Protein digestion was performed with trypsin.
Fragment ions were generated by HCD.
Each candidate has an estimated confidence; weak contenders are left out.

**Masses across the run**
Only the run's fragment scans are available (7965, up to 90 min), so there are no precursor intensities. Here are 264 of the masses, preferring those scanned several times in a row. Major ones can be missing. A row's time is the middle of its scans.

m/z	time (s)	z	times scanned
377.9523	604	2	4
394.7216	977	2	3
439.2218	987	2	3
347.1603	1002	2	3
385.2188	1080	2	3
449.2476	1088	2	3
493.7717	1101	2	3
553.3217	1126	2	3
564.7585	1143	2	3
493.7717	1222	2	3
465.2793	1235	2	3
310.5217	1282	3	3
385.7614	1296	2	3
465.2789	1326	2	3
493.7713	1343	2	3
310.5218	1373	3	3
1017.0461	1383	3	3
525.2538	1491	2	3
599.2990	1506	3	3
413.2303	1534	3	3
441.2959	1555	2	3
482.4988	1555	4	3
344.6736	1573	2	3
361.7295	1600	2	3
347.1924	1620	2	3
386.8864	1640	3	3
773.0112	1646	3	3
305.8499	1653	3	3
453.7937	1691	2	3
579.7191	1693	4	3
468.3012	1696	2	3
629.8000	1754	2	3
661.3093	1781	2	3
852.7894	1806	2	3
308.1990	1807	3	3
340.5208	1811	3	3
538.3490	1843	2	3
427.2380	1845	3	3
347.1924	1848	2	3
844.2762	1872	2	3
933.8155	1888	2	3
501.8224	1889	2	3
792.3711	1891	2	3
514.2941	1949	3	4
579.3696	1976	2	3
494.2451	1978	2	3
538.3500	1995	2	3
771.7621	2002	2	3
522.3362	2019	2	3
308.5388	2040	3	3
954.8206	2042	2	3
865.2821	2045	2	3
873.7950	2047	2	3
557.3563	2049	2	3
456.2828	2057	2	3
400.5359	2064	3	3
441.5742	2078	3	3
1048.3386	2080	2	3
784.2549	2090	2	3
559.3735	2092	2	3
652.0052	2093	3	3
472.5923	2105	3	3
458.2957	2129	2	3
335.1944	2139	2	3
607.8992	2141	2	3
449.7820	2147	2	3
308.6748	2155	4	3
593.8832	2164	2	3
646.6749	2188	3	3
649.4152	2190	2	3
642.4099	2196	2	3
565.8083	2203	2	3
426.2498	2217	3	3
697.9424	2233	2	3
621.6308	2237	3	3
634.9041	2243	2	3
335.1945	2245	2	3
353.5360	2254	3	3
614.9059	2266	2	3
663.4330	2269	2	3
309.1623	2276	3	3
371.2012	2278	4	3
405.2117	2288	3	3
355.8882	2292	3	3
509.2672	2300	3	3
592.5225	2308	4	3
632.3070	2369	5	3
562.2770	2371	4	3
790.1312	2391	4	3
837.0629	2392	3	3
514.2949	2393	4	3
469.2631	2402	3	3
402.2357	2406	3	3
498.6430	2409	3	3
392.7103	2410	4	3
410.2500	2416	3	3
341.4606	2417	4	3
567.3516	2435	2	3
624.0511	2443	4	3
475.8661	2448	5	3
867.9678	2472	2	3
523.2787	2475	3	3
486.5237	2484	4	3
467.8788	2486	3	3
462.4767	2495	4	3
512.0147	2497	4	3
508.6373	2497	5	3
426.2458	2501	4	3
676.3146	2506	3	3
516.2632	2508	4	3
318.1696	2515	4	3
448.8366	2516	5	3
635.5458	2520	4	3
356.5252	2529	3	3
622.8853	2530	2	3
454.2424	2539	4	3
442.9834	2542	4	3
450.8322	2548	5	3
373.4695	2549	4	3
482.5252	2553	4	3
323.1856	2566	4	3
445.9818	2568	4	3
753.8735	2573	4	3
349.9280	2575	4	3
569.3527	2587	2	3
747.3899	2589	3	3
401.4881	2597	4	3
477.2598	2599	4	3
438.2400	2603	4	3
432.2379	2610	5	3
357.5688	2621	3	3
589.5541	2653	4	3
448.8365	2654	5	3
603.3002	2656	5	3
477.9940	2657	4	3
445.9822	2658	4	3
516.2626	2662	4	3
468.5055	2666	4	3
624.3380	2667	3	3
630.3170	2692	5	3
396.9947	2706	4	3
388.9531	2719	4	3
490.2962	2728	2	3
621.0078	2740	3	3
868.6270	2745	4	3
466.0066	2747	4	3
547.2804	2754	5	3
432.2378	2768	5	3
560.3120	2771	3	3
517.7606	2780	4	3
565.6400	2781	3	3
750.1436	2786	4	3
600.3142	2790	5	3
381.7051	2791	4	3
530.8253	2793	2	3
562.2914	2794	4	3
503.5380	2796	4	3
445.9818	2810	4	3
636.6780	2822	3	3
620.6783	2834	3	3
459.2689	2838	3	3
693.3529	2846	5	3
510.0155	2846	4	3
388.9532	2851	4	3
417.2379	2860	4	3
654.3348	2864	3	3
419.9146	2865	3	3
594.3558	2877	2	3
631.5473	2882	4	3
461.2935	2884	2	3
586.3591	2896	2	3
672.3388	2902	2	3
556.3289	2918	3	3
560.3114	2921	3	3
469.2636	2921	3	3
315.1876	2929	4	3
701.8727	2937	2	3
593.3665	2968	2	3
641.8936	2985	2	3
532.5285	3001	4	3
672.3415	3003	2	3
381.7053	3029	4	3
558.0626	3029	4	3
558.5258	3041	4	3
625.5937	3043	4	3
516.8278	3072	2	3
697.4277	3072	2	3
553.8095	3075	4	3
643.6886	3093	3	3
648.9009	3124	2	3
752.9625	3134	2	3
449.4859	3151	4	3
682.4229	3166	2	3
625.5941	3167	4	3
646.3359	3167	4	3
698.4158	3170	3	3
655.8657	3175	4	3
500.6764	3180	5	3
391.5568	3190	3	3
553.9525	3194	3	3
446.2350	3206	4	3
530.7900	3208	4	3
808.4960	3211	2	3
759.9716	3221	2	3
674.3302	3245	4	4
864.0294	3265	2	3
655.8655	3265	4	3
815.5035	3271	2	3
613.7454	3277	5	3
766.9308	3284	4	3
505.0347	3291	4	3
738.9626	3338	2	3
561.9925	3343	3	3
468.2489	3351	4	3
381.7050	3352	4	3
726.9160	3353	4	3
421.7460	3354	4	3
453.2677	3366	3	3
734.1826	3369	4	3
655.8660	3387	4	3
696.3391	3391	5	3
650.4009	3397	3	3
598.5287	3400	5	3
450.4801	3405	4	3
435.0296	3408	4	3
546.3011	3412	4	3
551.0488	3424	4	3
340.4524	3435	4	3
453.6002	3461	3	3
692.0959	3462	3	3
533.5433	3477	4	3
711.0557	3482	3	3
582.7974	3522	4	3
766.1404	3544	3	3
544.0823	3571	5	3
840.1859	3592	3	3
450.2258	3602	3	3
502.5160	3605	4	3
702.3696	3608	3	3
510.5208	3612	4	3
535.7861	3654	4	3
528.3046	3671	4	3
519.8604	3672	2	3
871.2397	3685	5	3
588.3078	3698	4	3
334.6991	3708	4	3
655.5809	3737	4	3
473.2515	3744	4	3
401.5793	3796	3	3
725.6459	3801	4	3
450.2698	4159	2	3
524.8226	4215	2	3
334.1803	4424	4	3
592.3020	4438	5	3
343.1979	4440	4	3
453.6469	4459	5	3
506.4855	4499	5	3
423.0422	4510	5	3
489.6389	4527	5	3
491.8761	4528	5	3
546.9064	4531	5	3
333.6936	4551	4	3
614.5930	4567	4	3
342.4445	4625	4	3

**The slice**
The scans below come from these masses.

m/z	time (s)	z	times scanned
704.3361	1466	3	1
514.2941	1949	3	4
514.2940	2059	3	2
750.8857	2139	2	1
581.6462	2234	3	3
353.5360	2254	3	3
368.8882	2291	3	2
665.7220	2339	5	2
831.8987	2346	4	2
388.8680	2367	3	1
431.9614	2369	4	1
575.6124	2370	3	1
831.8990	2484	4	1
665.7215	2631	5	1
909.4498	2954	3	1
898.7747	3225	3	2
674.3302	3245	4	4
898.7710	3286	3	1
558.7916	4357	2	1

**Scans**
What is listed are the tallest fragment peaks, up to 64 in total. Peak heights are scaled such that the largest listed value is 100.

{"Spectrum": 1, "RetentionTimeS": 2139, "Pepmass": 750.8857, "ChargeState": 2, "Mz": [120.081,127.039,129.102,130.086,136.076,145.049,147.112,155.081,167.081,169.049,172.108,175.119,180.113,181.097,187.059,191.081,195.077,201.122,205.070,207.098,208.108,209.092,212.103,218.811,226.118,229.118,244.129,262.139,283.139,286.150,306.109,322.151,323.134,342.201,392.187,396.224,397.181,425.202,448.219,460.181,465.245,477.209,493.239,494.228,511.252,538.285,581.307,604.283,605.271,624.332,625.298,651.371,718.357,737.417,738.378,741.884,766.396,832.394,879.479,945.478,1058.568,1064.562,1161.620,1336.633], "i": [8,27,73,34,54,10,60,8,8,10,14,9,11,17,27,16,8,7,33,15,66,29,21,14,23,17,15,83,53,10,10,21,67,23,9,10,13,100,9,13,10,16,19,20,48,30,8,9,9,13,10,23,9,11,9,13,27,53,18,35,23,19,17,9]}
Sequence: QPNPGQLDIIYDK (confidence 0.99)
Identified fragments: y1-H2O at 129.10; y1-NH3 at 130.09; imm. Y at 136.08; y1 at 147.11; int. PG at 155.08; int. LD-CO at 201.12; b2-H2O at 208.11; b2-NH3 at 209.09; int. PN at 212.10; b2 at 226.12; int. LD at 229.12; y2-H2O at 244.13; y2 at 262.14; int. PGQ at 283.14; b3-H2O at 322.15; b3-NH3 at 323.13; int. LDI at 342.20; int. PGQL at 396.22; int. NPGQ at 397.18; y3 at 425.20; b5-NH3 at 477.21; int. PGQLD at 511.25; y4 at 538.29; y10²⁺ at 581.31; b6-H2O at 604.28; b6-NH3 at 605.27; int. PGQLDI at 624.33; y5 at 651.37; prec-H2O²⁺ at 741.88; y6 at 766.40; b8-H2O at 832.39; y7 at 879.48; b9-H2O at 945.48; b10-H2O at 1058.57; y9 at 1064.56; y10 at 1161.62

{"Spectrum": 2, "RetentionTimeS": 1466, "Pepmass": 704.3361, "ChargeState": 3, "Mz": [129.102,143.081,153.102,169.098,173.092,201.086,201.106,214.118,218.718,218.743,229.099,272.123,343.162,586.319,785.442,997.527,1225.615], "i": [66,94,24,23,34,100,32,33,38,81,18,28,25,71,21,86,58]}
Sequence: AAAEAEEDVPMPDAKPAAAEK (confidence 0.90)
Identified fragments: y1-H2O at 129.10; b2 at 143.08; int. PA at 169.10; int. AE-CO at 173.09; int. AE at 201.09; y4-NH3²⁺ at 201.11; b3 at 214.12; int. PM at 229.10; int. AAE at 272.12; b4 at 343.16; y6 at 586.32; y8 at 785.44; y10 at 997.53; y12 at 1225.62

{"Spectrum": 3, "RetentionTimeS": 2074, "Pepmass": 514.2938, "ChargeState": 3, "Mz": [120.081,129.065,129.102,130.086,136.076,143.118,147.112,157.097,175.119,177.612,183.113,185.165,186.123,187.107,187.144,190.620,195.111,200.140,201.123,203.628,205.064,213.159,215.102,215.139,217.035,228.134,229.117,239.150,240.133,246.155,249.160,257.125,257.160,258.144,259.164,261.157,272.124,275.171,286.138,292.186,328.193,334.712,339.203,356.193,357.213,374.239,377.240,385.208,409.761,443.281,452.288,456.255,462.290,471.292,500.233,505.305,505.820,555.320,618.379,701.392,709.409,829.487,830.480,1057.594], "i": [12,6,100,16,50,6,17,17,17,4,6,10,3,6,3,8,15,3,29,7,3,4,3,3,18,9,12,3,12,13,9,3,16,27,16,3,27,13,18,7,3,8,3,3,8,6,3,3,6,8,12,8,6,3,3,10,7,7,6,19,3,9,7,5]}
Sequence: VGDIVDIKANAAVQK (confidence 0.99)
Identified fragments: a2 at 129.10; y1-NH3 at 130.09; y1 at 147.11; b2 at 157.10; int. ANA at 257.13; y2-H2O at 257.16; y2-NH3 at 258.14; b3 at 272.12; y2 at 275.17; int. GDI at 286.14; int. NAAV at 356.19; y3-NH3 at 357.21; y3 at 374.24; b4 at 385.21; y7 at 701.39; y8 at 829.49; y10 at 1057.59

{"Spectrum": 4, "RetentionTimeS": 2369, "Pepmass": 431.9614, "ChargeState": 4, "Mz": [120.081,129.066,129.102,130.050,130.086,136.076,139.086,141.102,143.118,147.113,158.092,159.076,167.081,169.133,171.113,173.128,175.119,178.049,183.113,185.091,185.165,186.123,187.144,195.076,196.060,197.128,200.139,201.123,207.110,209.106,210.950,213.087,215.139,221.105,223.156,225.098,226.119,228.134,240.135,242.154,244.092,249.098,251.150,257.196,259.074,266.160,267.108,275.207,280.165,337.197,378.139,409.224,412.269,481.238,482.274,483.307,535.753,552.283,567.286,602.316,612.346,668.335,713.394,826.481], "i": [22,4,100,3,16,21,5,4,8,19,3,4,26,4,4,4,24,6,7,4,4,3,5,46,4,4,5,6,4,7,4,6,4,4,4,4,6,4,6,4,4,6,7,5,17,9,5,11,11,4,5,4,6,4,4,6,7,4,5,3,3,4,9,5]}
Sequence: EM[Oxidation]LNEEHLTEAHKK (confidence 0.99)
Identified fragments: y1-H2O at 129.10; y1-NH3 at 130.09; y1 at 147.11; b2-CH4SO at 213.09; y4²⁺ at 242.15; y2-H2O at 257.20; b2-H2O at 259.07; y2 at 275.21; y3 at 412.27; y8²⁺ at 482.27; y4 at 483.31; y10-H2O²⁺ at 602.32; y5 at 612.35; y11²⁺ at 668.34; y6 at 713.39; y7 at 826.48

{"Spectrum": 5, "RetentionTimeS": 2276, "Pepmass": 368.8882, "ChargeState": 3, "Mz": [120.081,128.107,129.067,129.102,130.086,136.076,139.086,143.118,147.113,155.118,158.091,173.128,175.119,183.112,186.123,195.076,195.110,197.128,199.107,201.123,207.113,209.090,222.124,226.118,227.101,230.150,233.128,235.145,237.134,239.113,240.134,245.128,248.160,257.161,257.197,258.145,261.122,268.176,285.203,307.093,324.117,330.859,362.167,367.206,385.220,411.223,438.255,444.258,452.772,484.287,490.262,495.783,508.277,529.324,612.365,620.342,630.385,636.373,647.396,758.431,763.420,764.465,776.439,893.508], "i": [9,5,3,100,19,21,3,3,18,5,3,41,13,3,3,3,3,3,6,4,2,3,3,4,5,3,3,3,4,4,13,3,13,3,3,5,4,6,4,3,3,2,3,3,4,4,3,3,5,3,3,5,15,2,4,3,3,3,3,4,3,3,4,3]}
Sequence: TVKRPFTQK (confidence 0.98)
Identified fragments: imm. F at 120.08; y1-H2O at 129.10; y1-NH3 at 130.09; y1 at 147.11; a2 at 173.13; b2-H2O at 183.11; b2 at 201.12; y2-H2O at 257.16; y2-NH3 at 258.15; y7-NH3²⁺ at 444.26; y7²⁺ at 452.77; int. KRPF at 529.32; y5 at 620.34; y6-H2O at 758.43; y6 at 776.44
Probably mixed in: NPEKKPYTK/3 at m/z 368.87, with y2 at 248.16; y3 at 411.22; y4 at 508.28; y5 at 636.37; y6 at 764.47; y7 at 893.51

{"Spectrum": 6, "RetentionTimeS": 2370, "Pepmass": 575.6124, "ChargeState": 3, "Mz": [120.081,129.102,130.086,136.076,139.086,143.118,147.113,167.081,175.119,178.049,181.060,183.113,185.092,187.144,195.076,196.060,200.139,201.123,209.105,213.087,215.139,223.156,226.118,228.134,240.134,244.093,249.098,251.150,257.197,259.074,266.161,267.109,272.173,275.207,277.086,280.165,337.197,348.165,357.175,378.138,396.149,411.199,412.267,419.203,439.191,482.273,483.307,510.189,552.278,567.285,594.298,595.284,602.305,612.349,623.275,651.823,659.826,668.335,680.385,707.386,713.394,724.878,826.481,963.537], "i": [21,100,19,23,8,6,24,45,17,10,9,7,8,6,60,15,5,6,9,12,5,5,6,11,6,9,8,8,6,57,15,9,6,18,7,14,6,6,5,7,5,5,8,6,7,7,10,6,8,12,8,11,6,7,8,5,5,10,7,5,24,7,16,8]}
Same neutral mass as scan 4, in a different charge state and at about the same time. Recurring here: that scan's y2, y3, y4, y5, y6, y7, y8²⁺ and y11²⁺.
Sequence: EM[Oxidation]LNEEHLTEAHKK (confidence 0.99)
Identified fragments: y1-H2O at 129.10; y1-NH3 at 130.09; y1 at 147.11; b2-CH4SO at 213.09; y2-H2O at 257.20; b2-H2O at 259.07; y2 at 275.21; b2 at 277.09; int. AHK at 337.20; int. LNE at 357.18; int. EEH-H2O at 378.14; int. EEH at 396.15; y3 at 412.27; int. TEAH at 439.19; y8²⁺ at 482.27; y4 at 483.31; y10-H2O²⁺ at 602.31; y5 at 612.35; y11-NH3²⁺ at 659.83; y11²⁺ at 668.34; y6 at 713.39; y12²⁺ at 724.88; y7 at 826.48; y8 at 963.54

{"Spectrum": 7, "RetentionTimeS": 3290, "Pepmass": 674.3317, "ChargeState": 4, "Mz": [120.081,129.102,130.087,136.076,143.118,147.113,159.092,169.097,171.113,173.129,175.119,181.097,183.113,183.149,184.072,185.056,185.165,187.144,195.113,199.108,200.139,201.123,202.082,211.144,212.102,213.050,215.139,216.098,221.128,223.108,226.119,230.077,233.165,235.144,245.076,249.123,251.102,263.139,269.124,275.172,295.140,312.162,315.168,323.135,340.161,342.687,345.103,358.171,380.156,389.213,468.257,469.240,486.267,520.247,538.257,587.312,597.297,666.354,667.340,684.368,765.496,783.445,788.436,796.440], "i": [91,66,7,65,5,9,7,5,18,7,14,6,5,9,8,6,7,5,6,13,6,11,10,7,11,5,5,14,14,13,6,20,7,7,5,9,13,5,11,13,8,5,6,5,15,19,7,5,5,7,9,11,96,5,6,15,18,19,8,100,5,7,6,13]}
Sequence: NDDEDAIHKLYSYVTFVPTPNGAK (confidence 0.90)
Identified fragments: imm. F at 120.08; y1-H2O at 129.10; y1-NH3 at 130.09; imm. Y at 136.08; y1 at 147.11; int. PT-CO at 171.11; int. PT-H2O at 181.10; y4²⁺ at 195.11; int. PT at 199.11; y2-H2O at 200.14; y2-NH3 at 201.12; a2 at 202.08; int. PN at 212.10; b2-NH3 at 213.05; int. TF-CO at 221.13; int. YS-CO at 223.11; b2 at 230.08; int. YV-CO at 235.14; int. DE at 245.08; int. TF at 249.12; int. YS at 251.10; int. YV at 263.14; int. PNG at 269.12; y3 at 275.17; int. PNGA at 340.16; y7²⁺ at 342.69; b3 at 345.10; y4 at 389.21; y5-NH3 at 469.24; y5 at 486.27; y6 at 587.31; y7-H2O at 666.35; y7-NH3 at 667.34; y7 at 684.37

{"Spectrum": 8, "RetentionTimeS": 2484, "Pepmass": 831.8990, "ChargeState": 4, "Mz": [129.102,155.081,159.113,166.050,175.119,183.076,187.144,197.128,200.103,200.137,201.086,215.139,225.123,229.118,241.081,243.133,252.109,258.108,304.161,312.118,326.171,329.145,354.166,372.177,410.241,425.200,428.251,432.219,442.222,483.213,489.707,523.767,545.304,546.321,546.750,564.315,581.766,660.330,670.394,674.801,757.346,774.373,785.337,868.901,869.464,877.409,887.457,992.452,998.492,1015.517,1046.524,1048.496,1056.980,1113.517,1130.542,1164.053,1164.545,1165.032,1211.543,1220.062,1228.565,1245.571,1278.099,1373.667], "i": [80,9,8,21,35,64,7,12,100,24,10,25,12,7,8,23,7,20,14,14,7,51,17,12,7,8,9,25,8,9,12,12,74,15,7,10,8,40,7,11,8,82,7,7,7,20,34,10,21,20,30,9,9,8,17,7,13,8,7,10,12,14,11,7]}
Sequence: AQELEAKVETLETEHNEKDDQLNDLQER (confidence 0.99)
Identified fragments: y1 at 175.12; b2-NH3 at 183.08; int. TL-CO at 187.14; int. TL-H2O at 197.13; b2 at 200.10; int. AK at 200.14; int. EA at 201.09; int. TL at 215.14; int. EL-H2O at 225.12; int. VE at 229.12; int. EL at 243.13; int. HN at 252.11; int. QE at 258.11; y2 at 304.16; b3-NH3 at 312.12; b3 at 329.15; int. ELE-H2O at 354.17; int. ELE at 372.18; b4-NH3 at 425.20; int. EAKV at 428.25; y3 at 432.22; y4 at 545.30; y5 at 660.33; y6-NH3 at 757.35; y6 at 774.37; y14-NH3²⁺ at 868.90; b8 at 869.46; y14²⁺ at 877.41; y7 at 887.46; y16²⁺ at 992.45; y8-NH3 at 998.49; y8 at 1015.52; y17²⁺ at 1056.98; y18²⁺ at 1113.52; y9 at 1130.54; y20²⁺ at 1228.57; y10 at 1245.57; y21²⁺ at 1278.10; y11 at 1373.67

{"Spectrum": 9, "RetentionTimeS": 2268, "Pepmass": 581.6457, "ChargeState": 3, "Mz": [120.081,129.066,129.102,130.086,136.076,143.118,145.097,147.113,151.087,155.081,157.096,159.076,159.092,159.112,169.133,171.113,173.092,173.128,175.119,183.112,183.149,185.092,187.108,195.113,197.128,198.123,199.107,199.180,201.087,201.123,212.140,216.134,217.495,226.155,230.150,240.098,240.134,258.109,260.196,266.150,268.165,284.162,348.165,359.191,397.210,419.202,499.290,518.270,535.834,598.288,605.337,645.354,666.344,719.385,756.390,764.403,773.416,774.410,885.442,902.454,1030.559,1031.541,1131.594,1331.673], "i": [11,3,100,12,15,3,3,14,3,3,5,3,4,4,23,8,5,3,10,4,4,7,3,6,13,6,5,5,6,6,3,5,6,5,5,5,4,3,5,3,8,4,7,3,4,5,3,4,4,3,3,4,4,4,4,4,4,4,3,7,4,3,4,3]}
Sequence: KSPVAETKEQEQQLK (confidence 0.99)
Identified fragments: y1-H2O at 129.10; y1-NH3 at 130.09; y1 at 147.11; b3²⁺ at 157.10; b2-H2O at 198.12; b2-NH3 at 199.11; b2 at 216.13; y2 at 260.20; int. SPV-H2O at 266.15; int. PVA at 268.17; int. SPV at 284.16; int. ETK at 359.19; int. PVAE at 397.21; y4-NH3 at 499.29; y5 at 645.35; y11²⁺ at 666.34; y6-NH3 at 756.39; y13²⁺ at 764.40; y6 at 773.42; y7 at 902.45; y8 at 1030.56; y9 at 1131.59; y11 at 1331.67

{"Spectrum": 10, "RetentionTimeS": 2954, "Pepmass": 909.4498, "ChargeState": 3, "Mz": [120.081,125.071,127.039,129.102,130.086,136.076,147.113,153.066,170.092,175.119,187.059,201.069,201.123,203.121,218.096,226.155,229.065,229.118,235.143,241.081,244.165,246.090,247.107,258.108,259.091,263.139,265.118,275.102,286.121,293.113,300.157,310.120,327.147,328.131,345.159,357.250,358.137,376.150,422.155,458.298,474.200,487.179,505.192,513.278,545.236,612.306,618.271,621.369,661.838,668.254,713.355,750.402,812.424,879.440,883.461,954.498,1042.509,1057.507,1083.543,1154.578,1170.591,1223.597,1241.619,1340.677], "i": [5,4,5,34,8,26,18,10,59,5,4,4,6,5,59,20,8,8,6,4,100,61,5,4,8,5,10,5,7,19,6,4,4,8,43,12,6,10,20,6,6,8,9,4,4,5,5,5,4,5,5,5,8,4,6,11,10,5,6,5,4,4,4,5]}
Sequence: NMVEAAAVRDLQEASVYEEYTIPK (confidence 0.99)
Identified fragments: y1-H2O at 129.10; y1-NH3 at 130.09; imm. Y at 136.08; y1 at 147.11; int. VE-CO at 201.12; a2 at 218.10; y2-H2O at 226.16; b2-NH3 at 229.07; int. VE at 229.12; int. VY-CO at 235.14; int. EE-H2O at 241.08; y2 at 244.17; b2 at 246.09; int. YT-H2O at 247.11; int. QE at 258.11; int. EE at 259.09; int. VY at 263.14; int. YT at 265.12; int. YE-H2O at 275.10; int. YE at 293.11; int. VEA at 300.16; b3-H2O at 327.15; b3-NH3 at 328.13; b3 at 345.16; y3 at 357.25; int. YEE at 422.16; y4 at 458.30; b4 at 474.20; int. RDLQ at 513.28; b5 at 545.24; y6 at 750.40; y7 at 879.44; y8 at 1042.51; b10 at 1057.51; b11 at 1170.59

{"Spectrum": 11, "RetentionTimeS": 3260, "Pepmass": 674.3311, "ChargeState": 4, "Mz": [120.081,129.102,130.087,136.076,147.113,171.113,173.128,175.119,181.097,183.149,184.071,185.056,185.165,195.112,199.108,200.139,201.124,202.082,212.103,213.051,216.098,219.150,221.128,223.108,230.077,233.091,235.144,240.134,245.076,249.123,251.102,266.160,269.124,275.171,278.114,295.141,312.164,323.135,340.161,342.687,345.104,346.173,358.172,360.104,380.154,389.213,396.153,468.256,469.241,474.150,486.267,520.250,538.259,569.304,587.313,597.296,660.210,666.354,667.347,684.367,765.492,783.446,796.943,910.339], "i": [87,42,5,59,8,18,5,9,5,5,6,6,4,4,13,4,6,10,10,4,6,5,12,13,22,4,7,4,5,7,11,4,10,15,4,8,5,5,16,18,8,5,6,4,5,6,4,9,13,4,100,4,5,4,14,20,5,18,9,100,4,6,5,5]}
The same precursor as scan 7. The peaks in common include that scan's y1, y3, y4, y4²⁺, y5, y6, y7 and y7²⁺.
Sequence: NDDEDAIHKLYSYVTFVPTPNGAK (confidence 0.99)
Identified fragments: imm. F at 120.08; y1-H2O at 129.10; y1-NH3 at 130.09; imm. Y at 136.08; y1 at 147.11; int. PT-CO at 171.11; int. PT-H2O at 181.10; y4²⁺ at 195.11; int. PT at 199.11; y2-H2O at 200.14; y2-NH3 at 201.12; a2 at 202.08; int. PN at 212.10; b2-NH3 at 213.05; int. TF-CO at 221.13; int. YS-CO at 223.11; b2 at 230.08; int. YS-H2O at 233.09; int. DE at 245.08; int. TF at 249.12; int. YS at 251.10; int. HK at 266.16; int. PNG at 269.12; y3 at 275.17; int. PNGA at 340.16; y7²⁺ at 342.69; b3 at 345.10; int. DDE at 360.10; y4 at 389.21; y5-NH3 at 469.24; b4 at 474.15; y5 at 486.27; int. PTPNGA at 538.26; y6-H2O at 569.30; y6 at 587.31; b6 at 660.21; y7-H2O at 666.35; y7 at 684.37

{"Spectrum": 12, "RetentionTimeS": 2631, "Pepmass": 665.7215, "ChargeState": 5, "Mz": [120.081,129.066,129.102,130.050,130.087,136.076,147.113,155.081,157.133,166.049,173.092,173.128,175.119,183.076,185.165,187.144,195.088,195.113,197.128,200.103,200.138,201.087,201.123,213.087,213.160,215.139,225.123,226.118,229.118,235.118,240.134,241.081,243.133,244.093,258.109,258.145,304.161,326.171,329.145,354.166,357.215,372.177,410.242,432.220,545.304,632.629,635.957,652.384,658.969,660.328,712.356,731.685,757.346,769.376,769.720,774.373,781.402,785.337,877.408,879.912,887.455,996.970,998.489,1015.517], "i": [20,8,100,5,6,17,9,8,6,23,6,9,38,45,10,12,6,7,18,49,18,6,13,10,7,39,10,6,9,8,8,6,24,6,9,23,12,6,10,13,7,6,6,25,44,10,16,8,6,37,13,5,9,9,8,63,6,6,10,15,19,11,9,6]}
Same neutral mass as scan 8, at another charge, but 2 min later. Shared peaks include scan 8's y2, y3, y4, y5, y6, y7, y8 and y14²⁺.
Sequence: AQELEAKVETLETEHNEKDDQLNDLQER (confidence 0.90)
Identified fragments: y1 at 175.12; b2-NH3 at 183.08; b2 at 200.10; y2 at 304.16; b3 at 329.15; int. ELE-H2O at 354.17; int. KVE at 357.22; int. ELE at 372.18; y3 at 432.22; y4 at 545.30; y5 at 660.33; y6-NH3 at 757.35; y6 at 774.37; y14²⁺ at 877.41; y7 at 887.46; y8-NH3 at 998.49; y8 at 1015.52

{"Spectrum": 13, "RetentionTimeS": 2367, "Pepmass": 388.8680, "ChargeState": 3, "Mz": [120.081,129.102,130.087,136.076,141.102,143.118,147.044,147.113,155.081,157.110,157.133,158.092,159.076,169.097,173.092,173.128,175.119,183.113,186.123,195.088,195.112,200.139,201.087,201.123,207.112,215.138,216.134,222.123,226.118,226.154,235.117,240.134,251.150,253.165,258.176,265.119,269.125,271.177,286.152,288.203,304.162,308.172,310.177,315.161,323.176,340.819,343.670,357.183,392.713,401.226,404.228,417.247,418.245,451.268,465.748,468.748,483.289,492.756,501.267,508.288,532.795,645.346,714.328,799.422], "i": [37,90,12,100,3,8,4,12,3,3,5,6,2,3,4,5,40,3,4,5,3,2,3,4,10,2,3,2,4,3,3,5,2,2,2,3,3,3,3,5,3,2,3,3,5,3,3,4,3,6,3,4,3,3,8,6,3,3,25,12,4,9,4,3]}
Sequence: YAERHGYIR (confidence 0.99)
Identified fragments: imm. Y at 136.08; y1-H2O at 157.11; y1-NH3 at 158.09; int. AE-CO at 173.09; y1 at 175.12; int. HG at 195.09; int. AE at 201.09; a2 at 207.11; y2-NH3 at 271.18; int. ER at 286.15; y2 at 288.20; y5²⁺ at 323.18; y6-NH3²⁺ at 392.71; y6²⁺ at 401.23; y3 at 451.27; y7²⁺ at 465.75; y8-NH3²⁺ at 492.76; y8²⁺ at 501.27; y4 at 508.29; y5 at 645.35; b6 at 714.33

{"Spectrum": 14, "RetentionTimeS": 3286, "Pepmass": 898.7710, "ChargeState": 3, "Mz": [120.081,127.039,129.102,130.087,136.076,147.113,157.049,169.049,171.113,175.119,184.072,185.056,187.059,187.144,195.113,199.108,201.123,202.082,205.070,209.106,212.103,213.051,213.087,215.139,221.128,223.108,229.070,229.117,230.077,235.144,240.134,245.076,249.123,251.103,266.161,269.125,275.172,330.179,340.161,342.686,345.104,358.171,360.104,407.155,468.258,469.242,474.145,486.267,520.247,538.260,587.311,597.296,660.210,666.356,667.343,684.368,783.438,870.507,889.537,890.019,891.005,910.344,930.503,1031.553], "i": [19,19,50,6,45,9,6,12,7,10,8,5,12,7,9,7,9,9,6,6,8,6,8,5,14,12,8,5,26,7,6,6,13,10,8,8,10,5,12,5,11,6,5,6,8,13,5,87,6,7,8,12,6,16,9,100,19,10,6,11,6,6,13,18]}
The same neutral mass as scan 11, at another charge and at about the same time. Recurring here: scan 11's b6, y1, y3, y4²⁺, y5, y6, y7 and y7²⁺.
Sequence: NDDEDAIHKLYSYVTFVPTPNGAK (confidence 0.99)
Identified fragments: imm. F at 120.08; y1-H2O at 129.10; y1-NH3 at 130.09; imm. Y at 136.08; y1 at 147.11; int. PT-CO at 171.11; y4²⁺ at 195.11; int. PT at 199.11; y2-NH3 at 201.12; a2 at 202.08; int. PN at 212.10; b2-NH3 at 213.05; int. TF-CO at 221.13; int. YS-CO at 223.11; b2 at 230.08; int. DE at 245.08; int. TF at 249.12; int. YS at 251.10; int. HK at 266.16; int. PNG at 269.13; y3 at 275.17; int. PNGA at 340.16; y7²⁺ at 342.69; b3 at 345.10; int. DDE at 360.10; y5-NH3 at 469.24; b4 at 474.15; y5 at 486.27; int. PTPNGA at 538.26; y6 at 587.31; b6 at 660.21; y7-H2O at 666.36; y7-NH3 at 667.34; y7 at 684.37; y8 at 783.44; b8 at 910.34; y9 at 930.50; y10 at 1031.55

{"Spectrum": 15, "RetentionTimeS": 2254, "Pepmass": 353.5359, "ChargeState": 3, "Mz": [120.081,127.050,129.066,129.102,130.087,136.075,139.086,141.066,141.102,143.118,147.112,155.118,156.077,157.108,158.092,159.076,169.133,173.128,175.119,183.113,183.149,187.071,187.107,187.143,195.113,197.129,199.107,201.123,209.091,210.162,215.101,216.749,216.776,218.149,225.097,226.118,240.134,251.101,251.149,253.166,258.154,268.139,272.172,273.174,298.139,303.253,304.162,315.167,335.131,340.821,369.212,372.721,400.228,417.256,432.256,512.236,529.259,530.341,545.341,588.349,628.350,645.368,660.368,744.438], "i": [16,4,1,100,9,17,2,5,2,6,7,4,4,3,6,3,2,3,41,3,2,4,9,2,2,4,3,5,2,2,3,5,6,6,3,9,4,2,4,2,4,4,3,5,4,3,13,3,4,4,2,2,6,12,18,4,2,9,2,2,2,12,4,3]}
Sequence: KADVDLNKR (confidence 0.99)
Identified fragments: y1-H2O at 157.11; y1-NH3 at 158.09; y1 at 175.12; b2-NH3 at 183.11; b4-NH3²⁺ at 199.11; b3-NH3 at 298.14; b3 at 315.17; y6²⁺ at 372.72; y3-NH3 at 400.23; y3 at 417.26; b5-NH3 at 512.24; b5 at 529.26; y4 at 530.34; y5 at 645.37; y6 at 744.44

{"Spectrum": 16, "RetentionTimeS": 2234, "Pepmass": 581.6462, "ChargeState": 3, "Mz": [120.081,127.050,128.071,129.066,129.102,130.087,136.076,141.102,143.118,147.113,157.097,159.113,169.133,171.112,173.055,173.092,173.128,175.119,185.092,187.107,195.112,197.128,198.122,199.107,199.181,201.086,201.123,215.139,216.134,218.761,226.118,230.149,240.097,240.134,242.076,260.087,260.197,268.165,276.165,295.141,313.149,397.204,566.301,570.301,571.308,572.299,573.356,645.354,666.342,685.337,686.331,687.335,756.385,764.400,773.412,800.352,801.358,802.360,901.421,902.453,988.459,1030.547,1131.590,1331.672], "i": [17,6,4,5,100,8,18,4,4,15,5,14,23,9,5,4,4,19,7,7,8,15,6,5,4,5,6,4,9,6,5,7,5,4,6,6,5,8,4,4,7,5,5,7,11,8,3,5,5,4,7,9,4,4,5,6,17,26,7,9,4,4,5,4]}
The same precursor as scan 9. Recurring here: scan 9's y5, y6, y7, y8, y9, y11, y11²⁺ and y13²⁺.
Sequence: KSPVAETKEQEQQLK (confidence 0.99)
Identified fragments: y1-H2O at 129.10; y1-NH3 at 130.09; y1 at 147.11; b3²⁺ at 157.10; b2-H2O at 198.12; b2-NH3 at 199.11; b2 at 216.13; y2 at 260.20; y9²⁺ at 566.30; y5 at 645.35; y11²⁺ at 666.34; y6-NH3 at 756.39; y13²⁺ at 764.40; y6 at 773.41; y7 at 902.45; y8 at 1030.55; y9 at 1131.59; y11 at 1331.67

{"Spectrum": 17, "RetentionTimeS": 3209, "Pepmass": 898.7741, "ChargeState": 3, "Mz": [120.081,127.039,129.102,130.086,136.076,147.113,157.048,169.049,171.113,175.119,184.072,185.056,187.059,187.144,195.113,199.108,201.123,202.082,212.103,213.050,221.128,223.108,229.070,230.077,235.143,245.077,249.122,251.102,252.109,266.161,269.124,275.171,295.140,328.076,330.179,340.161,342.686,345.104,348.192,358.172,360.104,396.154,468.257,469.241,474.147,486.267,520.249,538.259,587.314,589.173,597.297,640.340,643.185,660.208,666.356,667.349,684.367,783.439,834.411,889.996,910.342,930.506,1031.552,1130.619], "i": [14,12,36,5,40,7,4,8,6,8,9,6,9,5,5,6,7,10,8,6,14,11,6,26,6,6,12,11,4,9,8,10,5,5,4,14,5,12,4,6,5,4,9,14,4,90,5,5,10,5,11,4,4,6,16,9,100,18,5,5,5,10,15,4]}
The same neutral mass as scan 7, at another charge. Shared peaks include that scan's b3, y1, y3, y4²⁺, y5, y6, y7 and y7²⁺.
Sequence: NDDEDAIHKLYSYVTFVPTPNGAK (confidence 0.99)
Identified fragments: imm. F at 120.08; y1-H2O at 129.10; y1-NH3 at 130.09; imm. Y at 136.08; y1 at 147.11; int. PT-CO at 171.11; y4²⁺ at 195.11; int. PT at 199.11; y2-NH3 at 201.12; a2 at 202.08; int. PN at 212.10; b2-NH3 at 213.05; int. TF-CO at 221.13; int. YS-CO at 223.11; b2 at 230.08; int. DE at 245.08; int. TF at 249.12; int. YS at 251.10; int. HK at 266.16; int. PNG at 269.12; y3 at 275.17; b3-NH3 at 328.08; int. VTF-H2O at 330.18; int. PNGA at 340.16; y7²⁺ at 342.69; b3 at 345.10; int. VTF at 348.19; int. DDE at 360.10; y5-NH3 at 469.24; b4 at 474.15; y5 at 486.27; int. PTPNGA at 538.26; y6 at 587.31; b5 at 589.17; b6-NH3 at 643.19; b6 at 660.21; y7-H2O at 666.36; y7 at 684.37; y8 at 783.44; y9 at 930.51; y10 at 1031.55; y11 at 1130.62

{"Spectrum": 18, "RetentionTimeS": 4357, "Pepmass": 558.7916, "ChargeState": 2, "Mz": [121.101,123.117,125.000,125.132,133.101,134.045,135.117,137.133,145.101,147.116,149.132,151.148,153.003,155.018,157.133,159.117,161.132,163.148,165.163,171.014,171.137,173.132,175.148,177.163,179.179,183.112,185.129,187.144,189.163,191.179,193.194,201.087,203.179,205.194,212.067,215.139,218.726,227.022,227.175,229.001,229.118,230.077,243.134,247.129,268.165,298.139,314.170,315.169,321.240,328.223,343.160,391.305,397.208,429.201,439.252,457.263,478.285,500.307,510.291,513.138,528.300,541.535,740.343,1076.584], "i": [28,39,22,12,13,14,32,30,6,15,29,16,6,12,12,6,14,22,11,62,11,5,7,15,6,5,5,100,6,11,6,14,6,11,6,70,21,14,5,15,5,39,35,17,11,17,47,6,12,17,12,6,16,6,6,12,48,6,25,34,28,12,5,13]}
Sequence: unknown

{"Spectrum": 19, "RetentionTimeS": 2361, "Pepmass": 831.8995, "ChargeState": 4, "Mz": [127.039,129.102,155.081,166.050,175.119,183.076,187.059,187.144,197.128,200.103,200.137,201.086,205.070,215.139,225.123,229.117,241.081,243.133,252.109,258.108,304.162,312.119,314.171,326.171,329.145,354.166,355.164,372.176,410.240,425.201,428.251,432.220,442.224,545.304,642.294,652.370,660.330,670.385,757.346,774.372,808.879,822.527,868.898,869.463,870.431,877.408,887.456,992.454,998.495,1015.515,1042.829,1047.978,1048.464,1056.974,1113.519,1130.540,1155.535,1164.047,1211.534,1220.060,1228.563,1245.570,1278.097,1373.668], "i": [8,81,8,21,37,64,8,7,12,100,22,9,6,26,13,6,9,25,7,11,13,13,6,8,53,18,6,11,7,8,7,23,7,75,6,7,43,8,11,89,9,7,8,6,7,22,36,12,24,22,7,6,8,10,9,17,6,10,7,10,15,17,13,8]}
The same precursor as scan 8, but 2 min earlier. Recurring here: scan 8's y10, y11, y14²⁺, y16²⁺, y17²⁺, y18²⁺, y20²⁺ and y21²⁺.
Sequence: AQELEAKVETLETEHNEKDDQLNDLQER (confidence 0.99)
Identified fragments: y1 at 175.12; b2-NH3 at 183.08; int. TL-CO at 187.14; int. TL-H2O at 197.13; b2 at 200.10; int. EA at 201.09; int. TL at 215.14; int. EL-H2O at 225.12; int. VE at 229.12; int. EL at 243.13; int. HN at 252.11; int. QE at 258.11; y2 at 304.16; b3-NH3 at 312.12; int. LEA at 314.17; b3 at 329.15; int. ELE-H2O at 354.17; int. ELE at 372.18; b4-NH3 at 425.20; int. EAKV at 428.25; y3 at 432.22; y4 at 545.30; y5 at 660.33; y6-NH3 at 757.35; y6 at 774.37; y13²⁺ at 808.88; y14-NH3²⁺ at 868.90; y7-NH3 at 870.43; y14²⁺ at 877.41; y7 at 887.46; y16²⁺ at 992.45; y8-NH3 at 998.50; y8 at 1015.52; y17-H2O²⁺ at 1047.98; y17-NH3²⁺ at 1048.46; y17²⁺ at 1056.97; y18²⁺ at 1113.52; y9 at 1130.54; b20²⁺ at 1155.54; y19²⁺ at 1164.05; y20²⁺ at 1228.56; y10 at 1245.57; y21²⁺ at 1278.10; y11 at 1373.67

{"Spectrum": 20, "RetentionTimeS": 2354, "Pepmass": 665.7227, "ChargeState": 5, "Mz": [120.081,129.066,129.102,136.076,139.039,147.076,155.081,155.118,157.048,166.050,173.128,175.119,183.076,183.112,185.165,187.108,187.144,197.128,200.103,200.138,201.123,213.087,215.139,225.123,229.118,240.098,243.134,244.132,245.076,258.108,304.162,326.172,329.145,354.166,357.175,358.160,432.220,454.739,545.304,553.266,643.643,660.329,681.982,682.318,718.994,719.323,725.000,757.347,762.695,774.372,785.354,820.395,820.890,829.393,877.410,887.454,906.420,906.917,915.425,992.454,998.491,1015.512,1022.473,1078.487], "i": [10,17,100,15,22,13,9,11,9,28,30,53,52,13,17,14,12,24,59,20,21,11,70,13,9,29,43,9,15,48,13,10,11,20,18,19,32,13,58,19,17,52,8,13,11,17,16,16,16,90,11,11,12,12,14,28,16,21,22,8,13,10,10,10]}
Same precursor as scan 12, but 5 min earlier. Shared peaks include that scan's y2, y3, y4, y5, y6, y7, y8 and y14²⁺.
Sequence: AQELEAKVETLETEHNEKDDQLNDLQER (confidence 0.90)
Identified fragments: y1 at 175.12; b2-NH3 at 183.08; b2 at 200.10; y2 at 304.16; b3 at 329.15; int. DQL at 357.18; y3 at 432.22; y4 at 545.30; b5-H2O at 553.27; y5 at 660.33; y6-NH3 at 757.35; y6 at 774.37; y14²⁺ at 877.41; y7 at 887.45; y16²⁺ at 992.45; y8-NH3 at 998.49; y8 at 1015.51

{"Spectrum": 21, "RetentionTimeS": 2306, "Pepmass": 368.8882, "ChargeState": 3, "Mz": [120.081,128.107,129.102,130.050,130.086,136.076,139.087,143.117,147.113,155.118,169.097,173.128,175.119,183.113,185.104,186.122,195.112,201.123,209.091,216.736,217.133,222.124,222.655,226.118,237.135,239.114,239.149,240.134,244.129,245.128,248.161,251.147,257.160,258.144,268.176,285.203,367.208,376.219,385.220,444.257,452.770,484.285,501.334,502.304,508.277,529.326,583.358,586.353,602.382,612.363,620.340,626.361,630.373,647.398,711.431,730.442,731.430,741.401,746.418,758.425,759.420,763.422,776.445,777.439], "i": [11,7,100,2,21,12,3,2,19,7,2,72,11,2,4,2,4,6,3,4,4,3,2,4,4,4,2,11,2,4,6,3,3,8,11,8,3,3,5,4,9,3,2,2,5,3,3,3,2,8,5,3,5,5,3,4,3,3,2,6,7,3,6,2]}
Same precursor as scan 5. Recurring here: that scan's b2, y1, y5, y6 and y7²⁺.
Sequence: TVKRPFTQK (confidence 0.99)
Identified fragments: imm. F at 120.08; y1-H2O at 129.10; y1-NH3 at 130.09; y1 at 147.11; a2 at 173.13; b2-H2O at 183.11; b2 at 201.12; y2-H2O at 257.16; y2-NH3 at 258.14; y3 at 376.22; y7-NH3²⁺ at 444.26; y7²⁺ at 452.77; y8²⁺ at 502.30; int. KRPF at 529.33; y5 at 620.34; b6-H2O at 711.43; y6-H2O at 758.43; y6-NH3 at 759.42; y6 at 776.45
Probably mixed in: NDKYVVHTK/3 at m/z 368.53, with y2 at 248.16; y3 at 385.22; y4 at 484.29; y5 at 583.36; y6 at 746.42

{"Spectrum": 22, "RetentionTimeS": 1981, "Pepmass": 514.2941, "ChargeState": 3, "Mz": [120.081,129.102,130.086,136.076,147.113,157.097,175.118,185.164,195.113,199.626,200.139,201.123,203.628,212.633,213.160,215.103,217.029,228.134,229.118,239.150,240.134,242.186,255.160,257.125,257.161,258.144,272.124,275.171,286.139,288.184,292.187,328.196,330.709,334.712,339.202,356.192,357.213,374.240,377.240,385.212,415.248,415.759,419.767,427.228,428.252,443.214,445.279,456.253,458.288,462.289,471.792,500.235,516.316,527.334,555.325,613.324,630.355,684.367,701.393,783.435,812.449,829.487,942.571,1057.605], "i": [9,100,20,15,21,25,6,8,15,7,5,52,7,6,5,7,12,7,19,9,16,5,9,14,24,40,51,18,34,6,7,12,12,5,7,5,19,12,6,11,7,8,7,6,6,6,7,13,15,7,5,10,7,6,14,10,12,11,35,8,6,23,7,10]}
Same precursor as scan 3, but 2 min earlier. The peaks in common include that scan's b3, b4, y1, y2, y3, y7, y8 and y10.
Sequence: VGDIVDIKANAAVQK (confidence 0.99)
Identified fragments: a2 at 129.10; y1-NH3 at 130.09; y1 at 147.11; b2 at 157.10; int. IV-CO at 185.16; int. KA at 200.14; int. DI-CO at 201.12; int. IV at 213.16; int. VD at 215.10; int. VQ at 228.13; int. DI at 229.12; int. IK at 242.19; int. ANA at 257.13; y2-H2O at 257.16; y2-NH3 at 258.14; b3 at 272.12; y2 at 275.17; int. GDI at 286.14; int. NAAV at 356.19; y3-NH3 at 357.21; y3 at 374.24; b4 at 385.21; y8²⁺ at 415.25; y4-NH3 at 428.25; int. DIVD at 443.21; y4 at 445.28; y9²⁺ at 471.79; y5 at 516.32; y6-NH3 at 613.32; y6 at 630.36; y7-NH3 at 684.37; y7 at 701.39; y8 at 829.49; y9 at 942.57; y10 at 1057.61

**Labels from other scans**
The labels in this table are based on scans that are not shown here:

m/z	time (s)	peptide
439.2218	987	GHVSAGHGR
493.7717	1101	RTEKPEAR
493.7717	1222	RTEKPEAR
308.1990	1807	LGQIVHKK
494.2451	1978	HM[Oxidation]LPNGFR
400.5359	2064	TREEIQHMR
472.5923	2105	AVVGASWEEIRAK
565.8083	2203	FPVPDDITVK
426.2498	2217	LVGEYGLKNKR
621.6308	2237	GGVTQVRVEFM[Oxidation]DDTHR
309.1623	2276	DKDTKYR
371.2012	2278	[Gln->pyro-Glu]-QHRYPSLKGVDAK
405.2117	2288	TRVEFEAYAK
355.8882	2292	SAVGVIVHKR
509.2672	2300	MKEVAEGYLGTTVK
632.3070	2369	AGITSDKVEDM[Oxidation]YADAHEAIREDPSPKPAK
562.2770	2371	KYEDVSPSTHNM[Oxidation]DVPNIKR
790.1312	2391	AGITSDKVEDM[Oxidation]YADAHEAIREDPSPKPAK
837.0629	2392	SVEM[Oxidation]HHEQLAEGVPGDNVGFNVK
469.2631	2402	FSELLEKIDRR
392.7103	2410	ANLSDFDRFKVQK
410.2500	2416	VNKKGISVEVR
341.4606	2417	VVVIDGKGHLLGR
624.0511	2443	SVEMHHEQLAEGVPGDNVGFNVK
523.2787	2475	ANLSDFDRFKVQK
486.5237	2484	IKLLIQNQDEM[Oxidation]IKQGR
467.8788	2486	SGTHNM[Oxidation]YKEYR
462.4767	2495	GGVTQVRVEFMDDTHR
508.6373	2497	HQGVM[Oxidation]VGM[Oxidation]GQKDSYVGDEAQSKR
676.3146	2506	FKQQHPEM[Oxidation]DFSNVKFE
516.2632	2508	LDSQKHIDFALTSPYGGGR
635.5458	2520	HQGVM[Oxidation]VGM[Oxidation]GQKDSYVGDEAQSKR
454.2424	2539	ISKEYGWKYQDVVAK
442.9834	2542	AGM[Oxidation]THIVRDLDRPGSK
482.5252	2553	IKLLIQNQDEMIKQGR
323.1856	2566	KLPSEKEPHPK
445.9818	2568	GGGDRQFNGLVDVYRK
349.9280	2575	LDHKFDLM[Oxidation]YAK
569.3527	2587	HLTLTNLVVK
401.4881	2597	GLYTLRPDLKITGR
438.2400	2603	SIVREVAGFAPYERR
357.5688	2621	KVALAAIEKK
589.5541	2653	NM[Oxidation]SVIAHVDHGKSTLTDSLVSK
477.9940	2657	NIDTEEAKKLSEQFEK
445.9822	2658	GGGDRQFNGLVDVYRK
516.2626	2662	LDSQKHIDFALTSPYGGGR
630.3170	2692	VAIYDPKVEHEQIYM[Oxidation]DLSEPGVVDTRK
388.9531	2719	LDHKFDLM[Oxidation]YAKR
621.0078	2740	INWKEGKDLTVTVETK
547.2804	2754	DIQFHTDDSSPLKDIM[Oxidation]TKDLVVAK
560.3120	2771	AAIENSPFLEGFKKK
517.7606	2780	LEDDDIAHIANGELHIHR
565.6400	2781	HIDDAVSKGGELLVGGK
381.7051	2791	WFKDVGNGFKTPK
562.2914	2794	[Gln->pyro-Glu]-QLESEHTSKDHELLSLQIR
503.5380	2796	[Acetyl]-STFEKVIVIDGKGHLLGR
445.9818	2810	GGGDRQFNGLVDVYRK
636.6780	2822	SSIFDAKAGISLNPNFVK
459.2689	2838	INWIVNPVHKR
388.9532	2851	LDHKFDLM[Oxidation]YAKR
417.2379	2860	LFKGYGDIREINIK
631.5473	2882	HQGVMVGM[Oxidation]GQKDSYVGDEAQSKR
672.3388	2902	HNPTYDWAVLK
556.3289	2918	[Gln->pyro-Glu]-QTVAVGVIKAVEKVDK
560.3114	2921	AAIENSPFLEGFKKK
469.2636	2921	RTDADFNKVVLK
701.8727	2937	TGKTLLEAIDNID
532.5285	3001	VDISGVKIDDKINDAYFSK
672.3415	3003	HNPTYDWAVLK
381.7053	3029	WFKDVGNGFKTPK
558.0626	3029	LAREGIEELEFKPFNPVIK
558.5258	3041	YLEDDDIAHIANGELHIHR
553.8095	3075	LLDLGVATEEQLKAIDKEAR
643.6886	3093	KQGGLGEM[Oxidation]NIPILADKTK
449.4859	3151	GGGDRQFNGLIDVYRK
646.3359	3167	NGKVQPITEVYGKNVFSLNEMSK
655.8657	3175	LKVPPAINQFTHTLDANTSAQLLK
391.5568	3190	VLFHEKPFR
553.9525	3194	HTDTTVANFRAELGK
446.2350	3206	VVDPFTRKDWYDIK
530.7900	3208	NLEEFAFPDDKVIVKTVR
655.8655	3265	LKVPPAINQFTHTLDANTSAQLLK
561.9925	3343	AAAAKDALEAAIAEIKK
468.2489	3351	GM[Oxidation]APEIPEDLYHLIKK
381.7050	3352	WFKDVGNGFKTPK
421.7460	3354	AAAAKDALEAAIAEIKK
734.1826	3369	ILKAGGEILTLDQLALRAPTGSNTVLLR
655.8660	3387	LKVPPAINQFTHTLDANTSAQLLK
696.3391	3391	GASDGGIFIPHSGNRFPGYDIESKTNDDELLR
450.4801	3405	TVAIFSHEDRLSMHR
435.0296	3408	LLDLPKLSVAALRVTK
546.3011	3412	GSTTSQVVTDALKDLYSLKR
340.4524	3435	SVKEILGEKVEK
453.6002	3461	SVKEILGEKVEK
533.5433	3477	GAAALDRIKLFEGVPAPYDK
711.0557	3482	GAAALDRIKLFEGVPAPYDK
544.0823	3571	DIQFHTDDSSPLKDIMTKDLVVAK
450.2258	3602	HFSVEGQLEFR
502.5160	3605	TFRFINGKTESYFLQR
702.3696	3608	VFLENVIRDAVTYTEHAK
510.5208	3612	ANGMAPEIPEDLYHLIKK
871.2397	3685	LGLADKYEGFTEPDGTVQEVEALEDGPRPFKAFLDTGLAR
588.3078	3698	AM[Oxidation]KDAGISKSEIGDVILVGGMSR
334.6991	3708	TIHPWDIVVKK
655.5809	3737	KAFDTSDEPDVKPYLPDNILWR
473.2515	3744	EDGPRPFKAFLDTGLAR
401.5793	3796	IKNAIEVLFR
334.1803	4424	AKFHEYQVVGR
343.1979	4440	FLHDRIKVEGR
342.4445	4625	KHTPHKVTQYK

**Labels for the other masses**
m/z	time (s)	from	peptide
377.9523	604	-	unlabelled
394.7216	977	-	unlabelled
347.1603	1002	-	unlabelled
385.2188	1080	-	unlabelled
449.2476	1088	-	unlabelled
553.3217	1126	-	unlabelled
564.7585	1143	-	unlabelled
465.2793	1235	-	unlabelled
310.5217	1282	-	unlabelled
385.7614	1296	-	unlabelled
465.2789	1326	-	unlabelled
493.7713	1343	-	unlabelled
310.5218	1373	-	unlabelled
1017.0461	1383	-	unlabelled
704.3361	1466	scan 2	AAAEAEEDVPMPDAKPAAAEK
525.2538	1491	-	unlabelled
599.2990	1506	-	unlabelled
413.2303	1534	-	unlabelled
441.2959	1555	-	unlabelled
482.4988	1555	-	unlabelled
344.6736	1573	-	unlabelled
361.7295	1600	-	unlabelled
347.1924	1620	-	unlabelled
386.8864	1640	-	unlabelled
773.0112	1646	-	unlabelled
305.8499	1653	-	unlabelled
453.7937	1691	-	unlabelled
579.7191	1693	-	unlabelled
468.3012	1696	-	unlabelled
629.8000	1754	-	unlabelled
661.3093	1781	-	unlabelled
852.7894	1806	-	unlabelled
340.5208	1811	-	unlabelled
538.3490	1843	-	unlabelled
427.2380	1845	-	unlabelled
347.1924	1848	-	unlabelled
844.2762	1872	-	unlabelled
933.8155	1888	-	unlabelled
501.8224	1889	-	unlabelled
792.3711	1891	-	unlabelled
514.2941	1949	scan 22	VGDIVDIKANAAVQK
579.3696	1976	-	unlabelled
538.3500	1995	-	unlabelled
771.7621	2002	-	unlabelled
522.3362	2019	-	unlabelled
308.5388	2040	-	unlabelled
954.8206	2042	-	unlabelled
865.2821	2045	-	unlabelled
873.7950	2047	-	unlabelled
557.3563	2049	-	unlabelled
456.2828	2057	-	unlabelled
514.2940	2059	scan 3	VGDIVDIKANAAVQK
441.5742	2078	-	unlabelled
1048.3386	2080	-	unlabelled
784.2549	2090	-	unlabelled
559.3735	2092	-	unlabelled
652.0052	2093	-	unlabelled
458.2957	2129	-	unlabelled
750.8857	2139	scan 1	QPNPGQLDIIYDK
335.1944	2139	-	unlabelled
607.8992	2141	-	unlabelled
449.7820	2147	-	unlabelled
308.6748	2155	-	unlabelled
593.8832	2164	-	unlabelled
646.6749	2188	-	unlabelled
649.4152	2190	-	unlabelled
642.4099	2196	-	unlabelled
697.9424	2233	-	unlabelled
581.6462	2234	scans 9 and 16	KSPVAETKEQEQQLK
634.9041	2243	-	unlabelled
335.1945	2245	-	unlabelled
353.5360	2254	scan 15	KADVDLNKR
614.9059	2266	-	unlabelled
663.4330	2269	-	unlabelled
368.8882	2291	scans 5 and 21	TVKRPFTQK
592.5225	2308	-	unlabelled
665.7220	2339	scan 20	AQELEAKVETLETEHNEKDDQLNDLQER
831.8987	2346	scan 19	AQELEAKVETLETEHNEKDDQLNDLQER
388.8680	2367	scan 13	YAERHGYIR
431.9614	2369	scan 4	EM[Oxidation]LNEEHLTEAHKK
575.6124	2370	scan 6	EM[Oxidation]LNEEHLTEAHKK
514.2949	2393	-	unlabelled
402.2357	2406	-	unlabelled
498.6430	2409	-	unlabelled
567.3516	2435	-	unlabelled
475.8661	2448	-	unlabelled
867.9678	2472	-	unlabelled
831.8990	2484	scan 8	AQELEAKVETLETEHNEKDDQLNDLQER
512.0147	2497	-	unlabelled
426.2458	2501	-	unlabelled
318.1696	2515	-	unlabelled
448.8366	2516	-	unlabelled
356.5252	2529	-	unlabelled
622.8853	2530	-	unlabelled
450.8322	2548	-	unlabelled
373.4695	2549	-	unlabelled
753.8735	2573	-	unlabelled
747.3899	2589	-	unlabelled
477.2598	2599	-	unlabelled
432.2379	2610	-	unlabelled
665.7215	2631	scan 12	AQELEAKVETLETEHNEKDDQLNDLQER
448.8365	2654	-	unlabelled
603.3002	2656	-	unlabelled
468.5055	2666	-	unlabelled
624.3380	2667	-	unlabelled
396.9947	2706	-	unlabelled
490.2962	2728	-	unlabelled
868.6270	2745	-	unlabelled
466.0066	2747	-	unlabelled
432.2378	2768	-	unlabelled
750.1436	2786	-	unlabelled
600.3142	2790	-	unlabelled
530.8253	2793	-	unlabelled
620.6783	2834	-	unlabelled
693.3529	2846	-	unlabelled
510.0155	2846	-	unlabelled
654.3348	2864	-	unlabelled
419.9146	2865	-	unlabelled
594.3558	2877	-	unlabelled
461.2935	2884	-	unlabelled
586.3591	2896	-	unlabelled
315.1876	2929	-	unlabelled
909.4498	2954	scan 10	NMVEAAAVRDLQEASVYEEYTIPK
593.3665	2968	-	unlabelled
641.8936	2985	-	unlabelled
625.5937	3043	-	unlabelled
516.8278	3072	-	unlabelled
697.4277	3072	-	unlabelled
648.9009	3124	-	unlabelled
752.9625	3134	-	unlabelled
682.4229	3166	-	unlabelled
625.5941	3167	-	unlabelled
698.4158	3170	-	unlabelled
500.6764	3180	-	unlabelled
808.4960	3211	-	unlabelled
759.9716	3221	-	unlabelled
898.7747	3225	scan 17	NDDEDAIHKLYSYVTFVPTPNGAK
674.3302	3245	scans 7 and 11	NDDEDAIHKLYSYVTFVPTPNGAK
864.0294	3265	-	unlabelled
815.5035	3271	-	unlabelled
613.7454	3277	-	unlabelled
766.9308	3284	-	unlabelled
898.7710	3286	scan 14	NDDEDAIHKLYSYVTFVPTPNGAK
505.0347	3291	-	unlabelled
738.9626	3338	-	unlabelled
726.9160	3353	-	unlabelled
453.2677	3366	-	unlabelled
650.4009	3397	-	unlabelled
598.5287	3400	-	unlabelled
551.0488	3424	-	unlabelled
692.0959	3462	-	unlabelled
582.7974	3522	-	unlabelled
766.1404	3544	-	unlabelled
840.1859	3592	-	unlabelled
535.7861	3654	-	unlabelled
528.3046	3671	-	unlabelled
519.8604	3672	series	likely an ethoxylated polymer, one of a series 44.026 Da apart in neutral mass
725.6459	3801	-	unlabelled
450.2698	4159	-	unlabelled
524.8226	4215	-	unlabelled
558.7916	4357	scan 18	unlabelled
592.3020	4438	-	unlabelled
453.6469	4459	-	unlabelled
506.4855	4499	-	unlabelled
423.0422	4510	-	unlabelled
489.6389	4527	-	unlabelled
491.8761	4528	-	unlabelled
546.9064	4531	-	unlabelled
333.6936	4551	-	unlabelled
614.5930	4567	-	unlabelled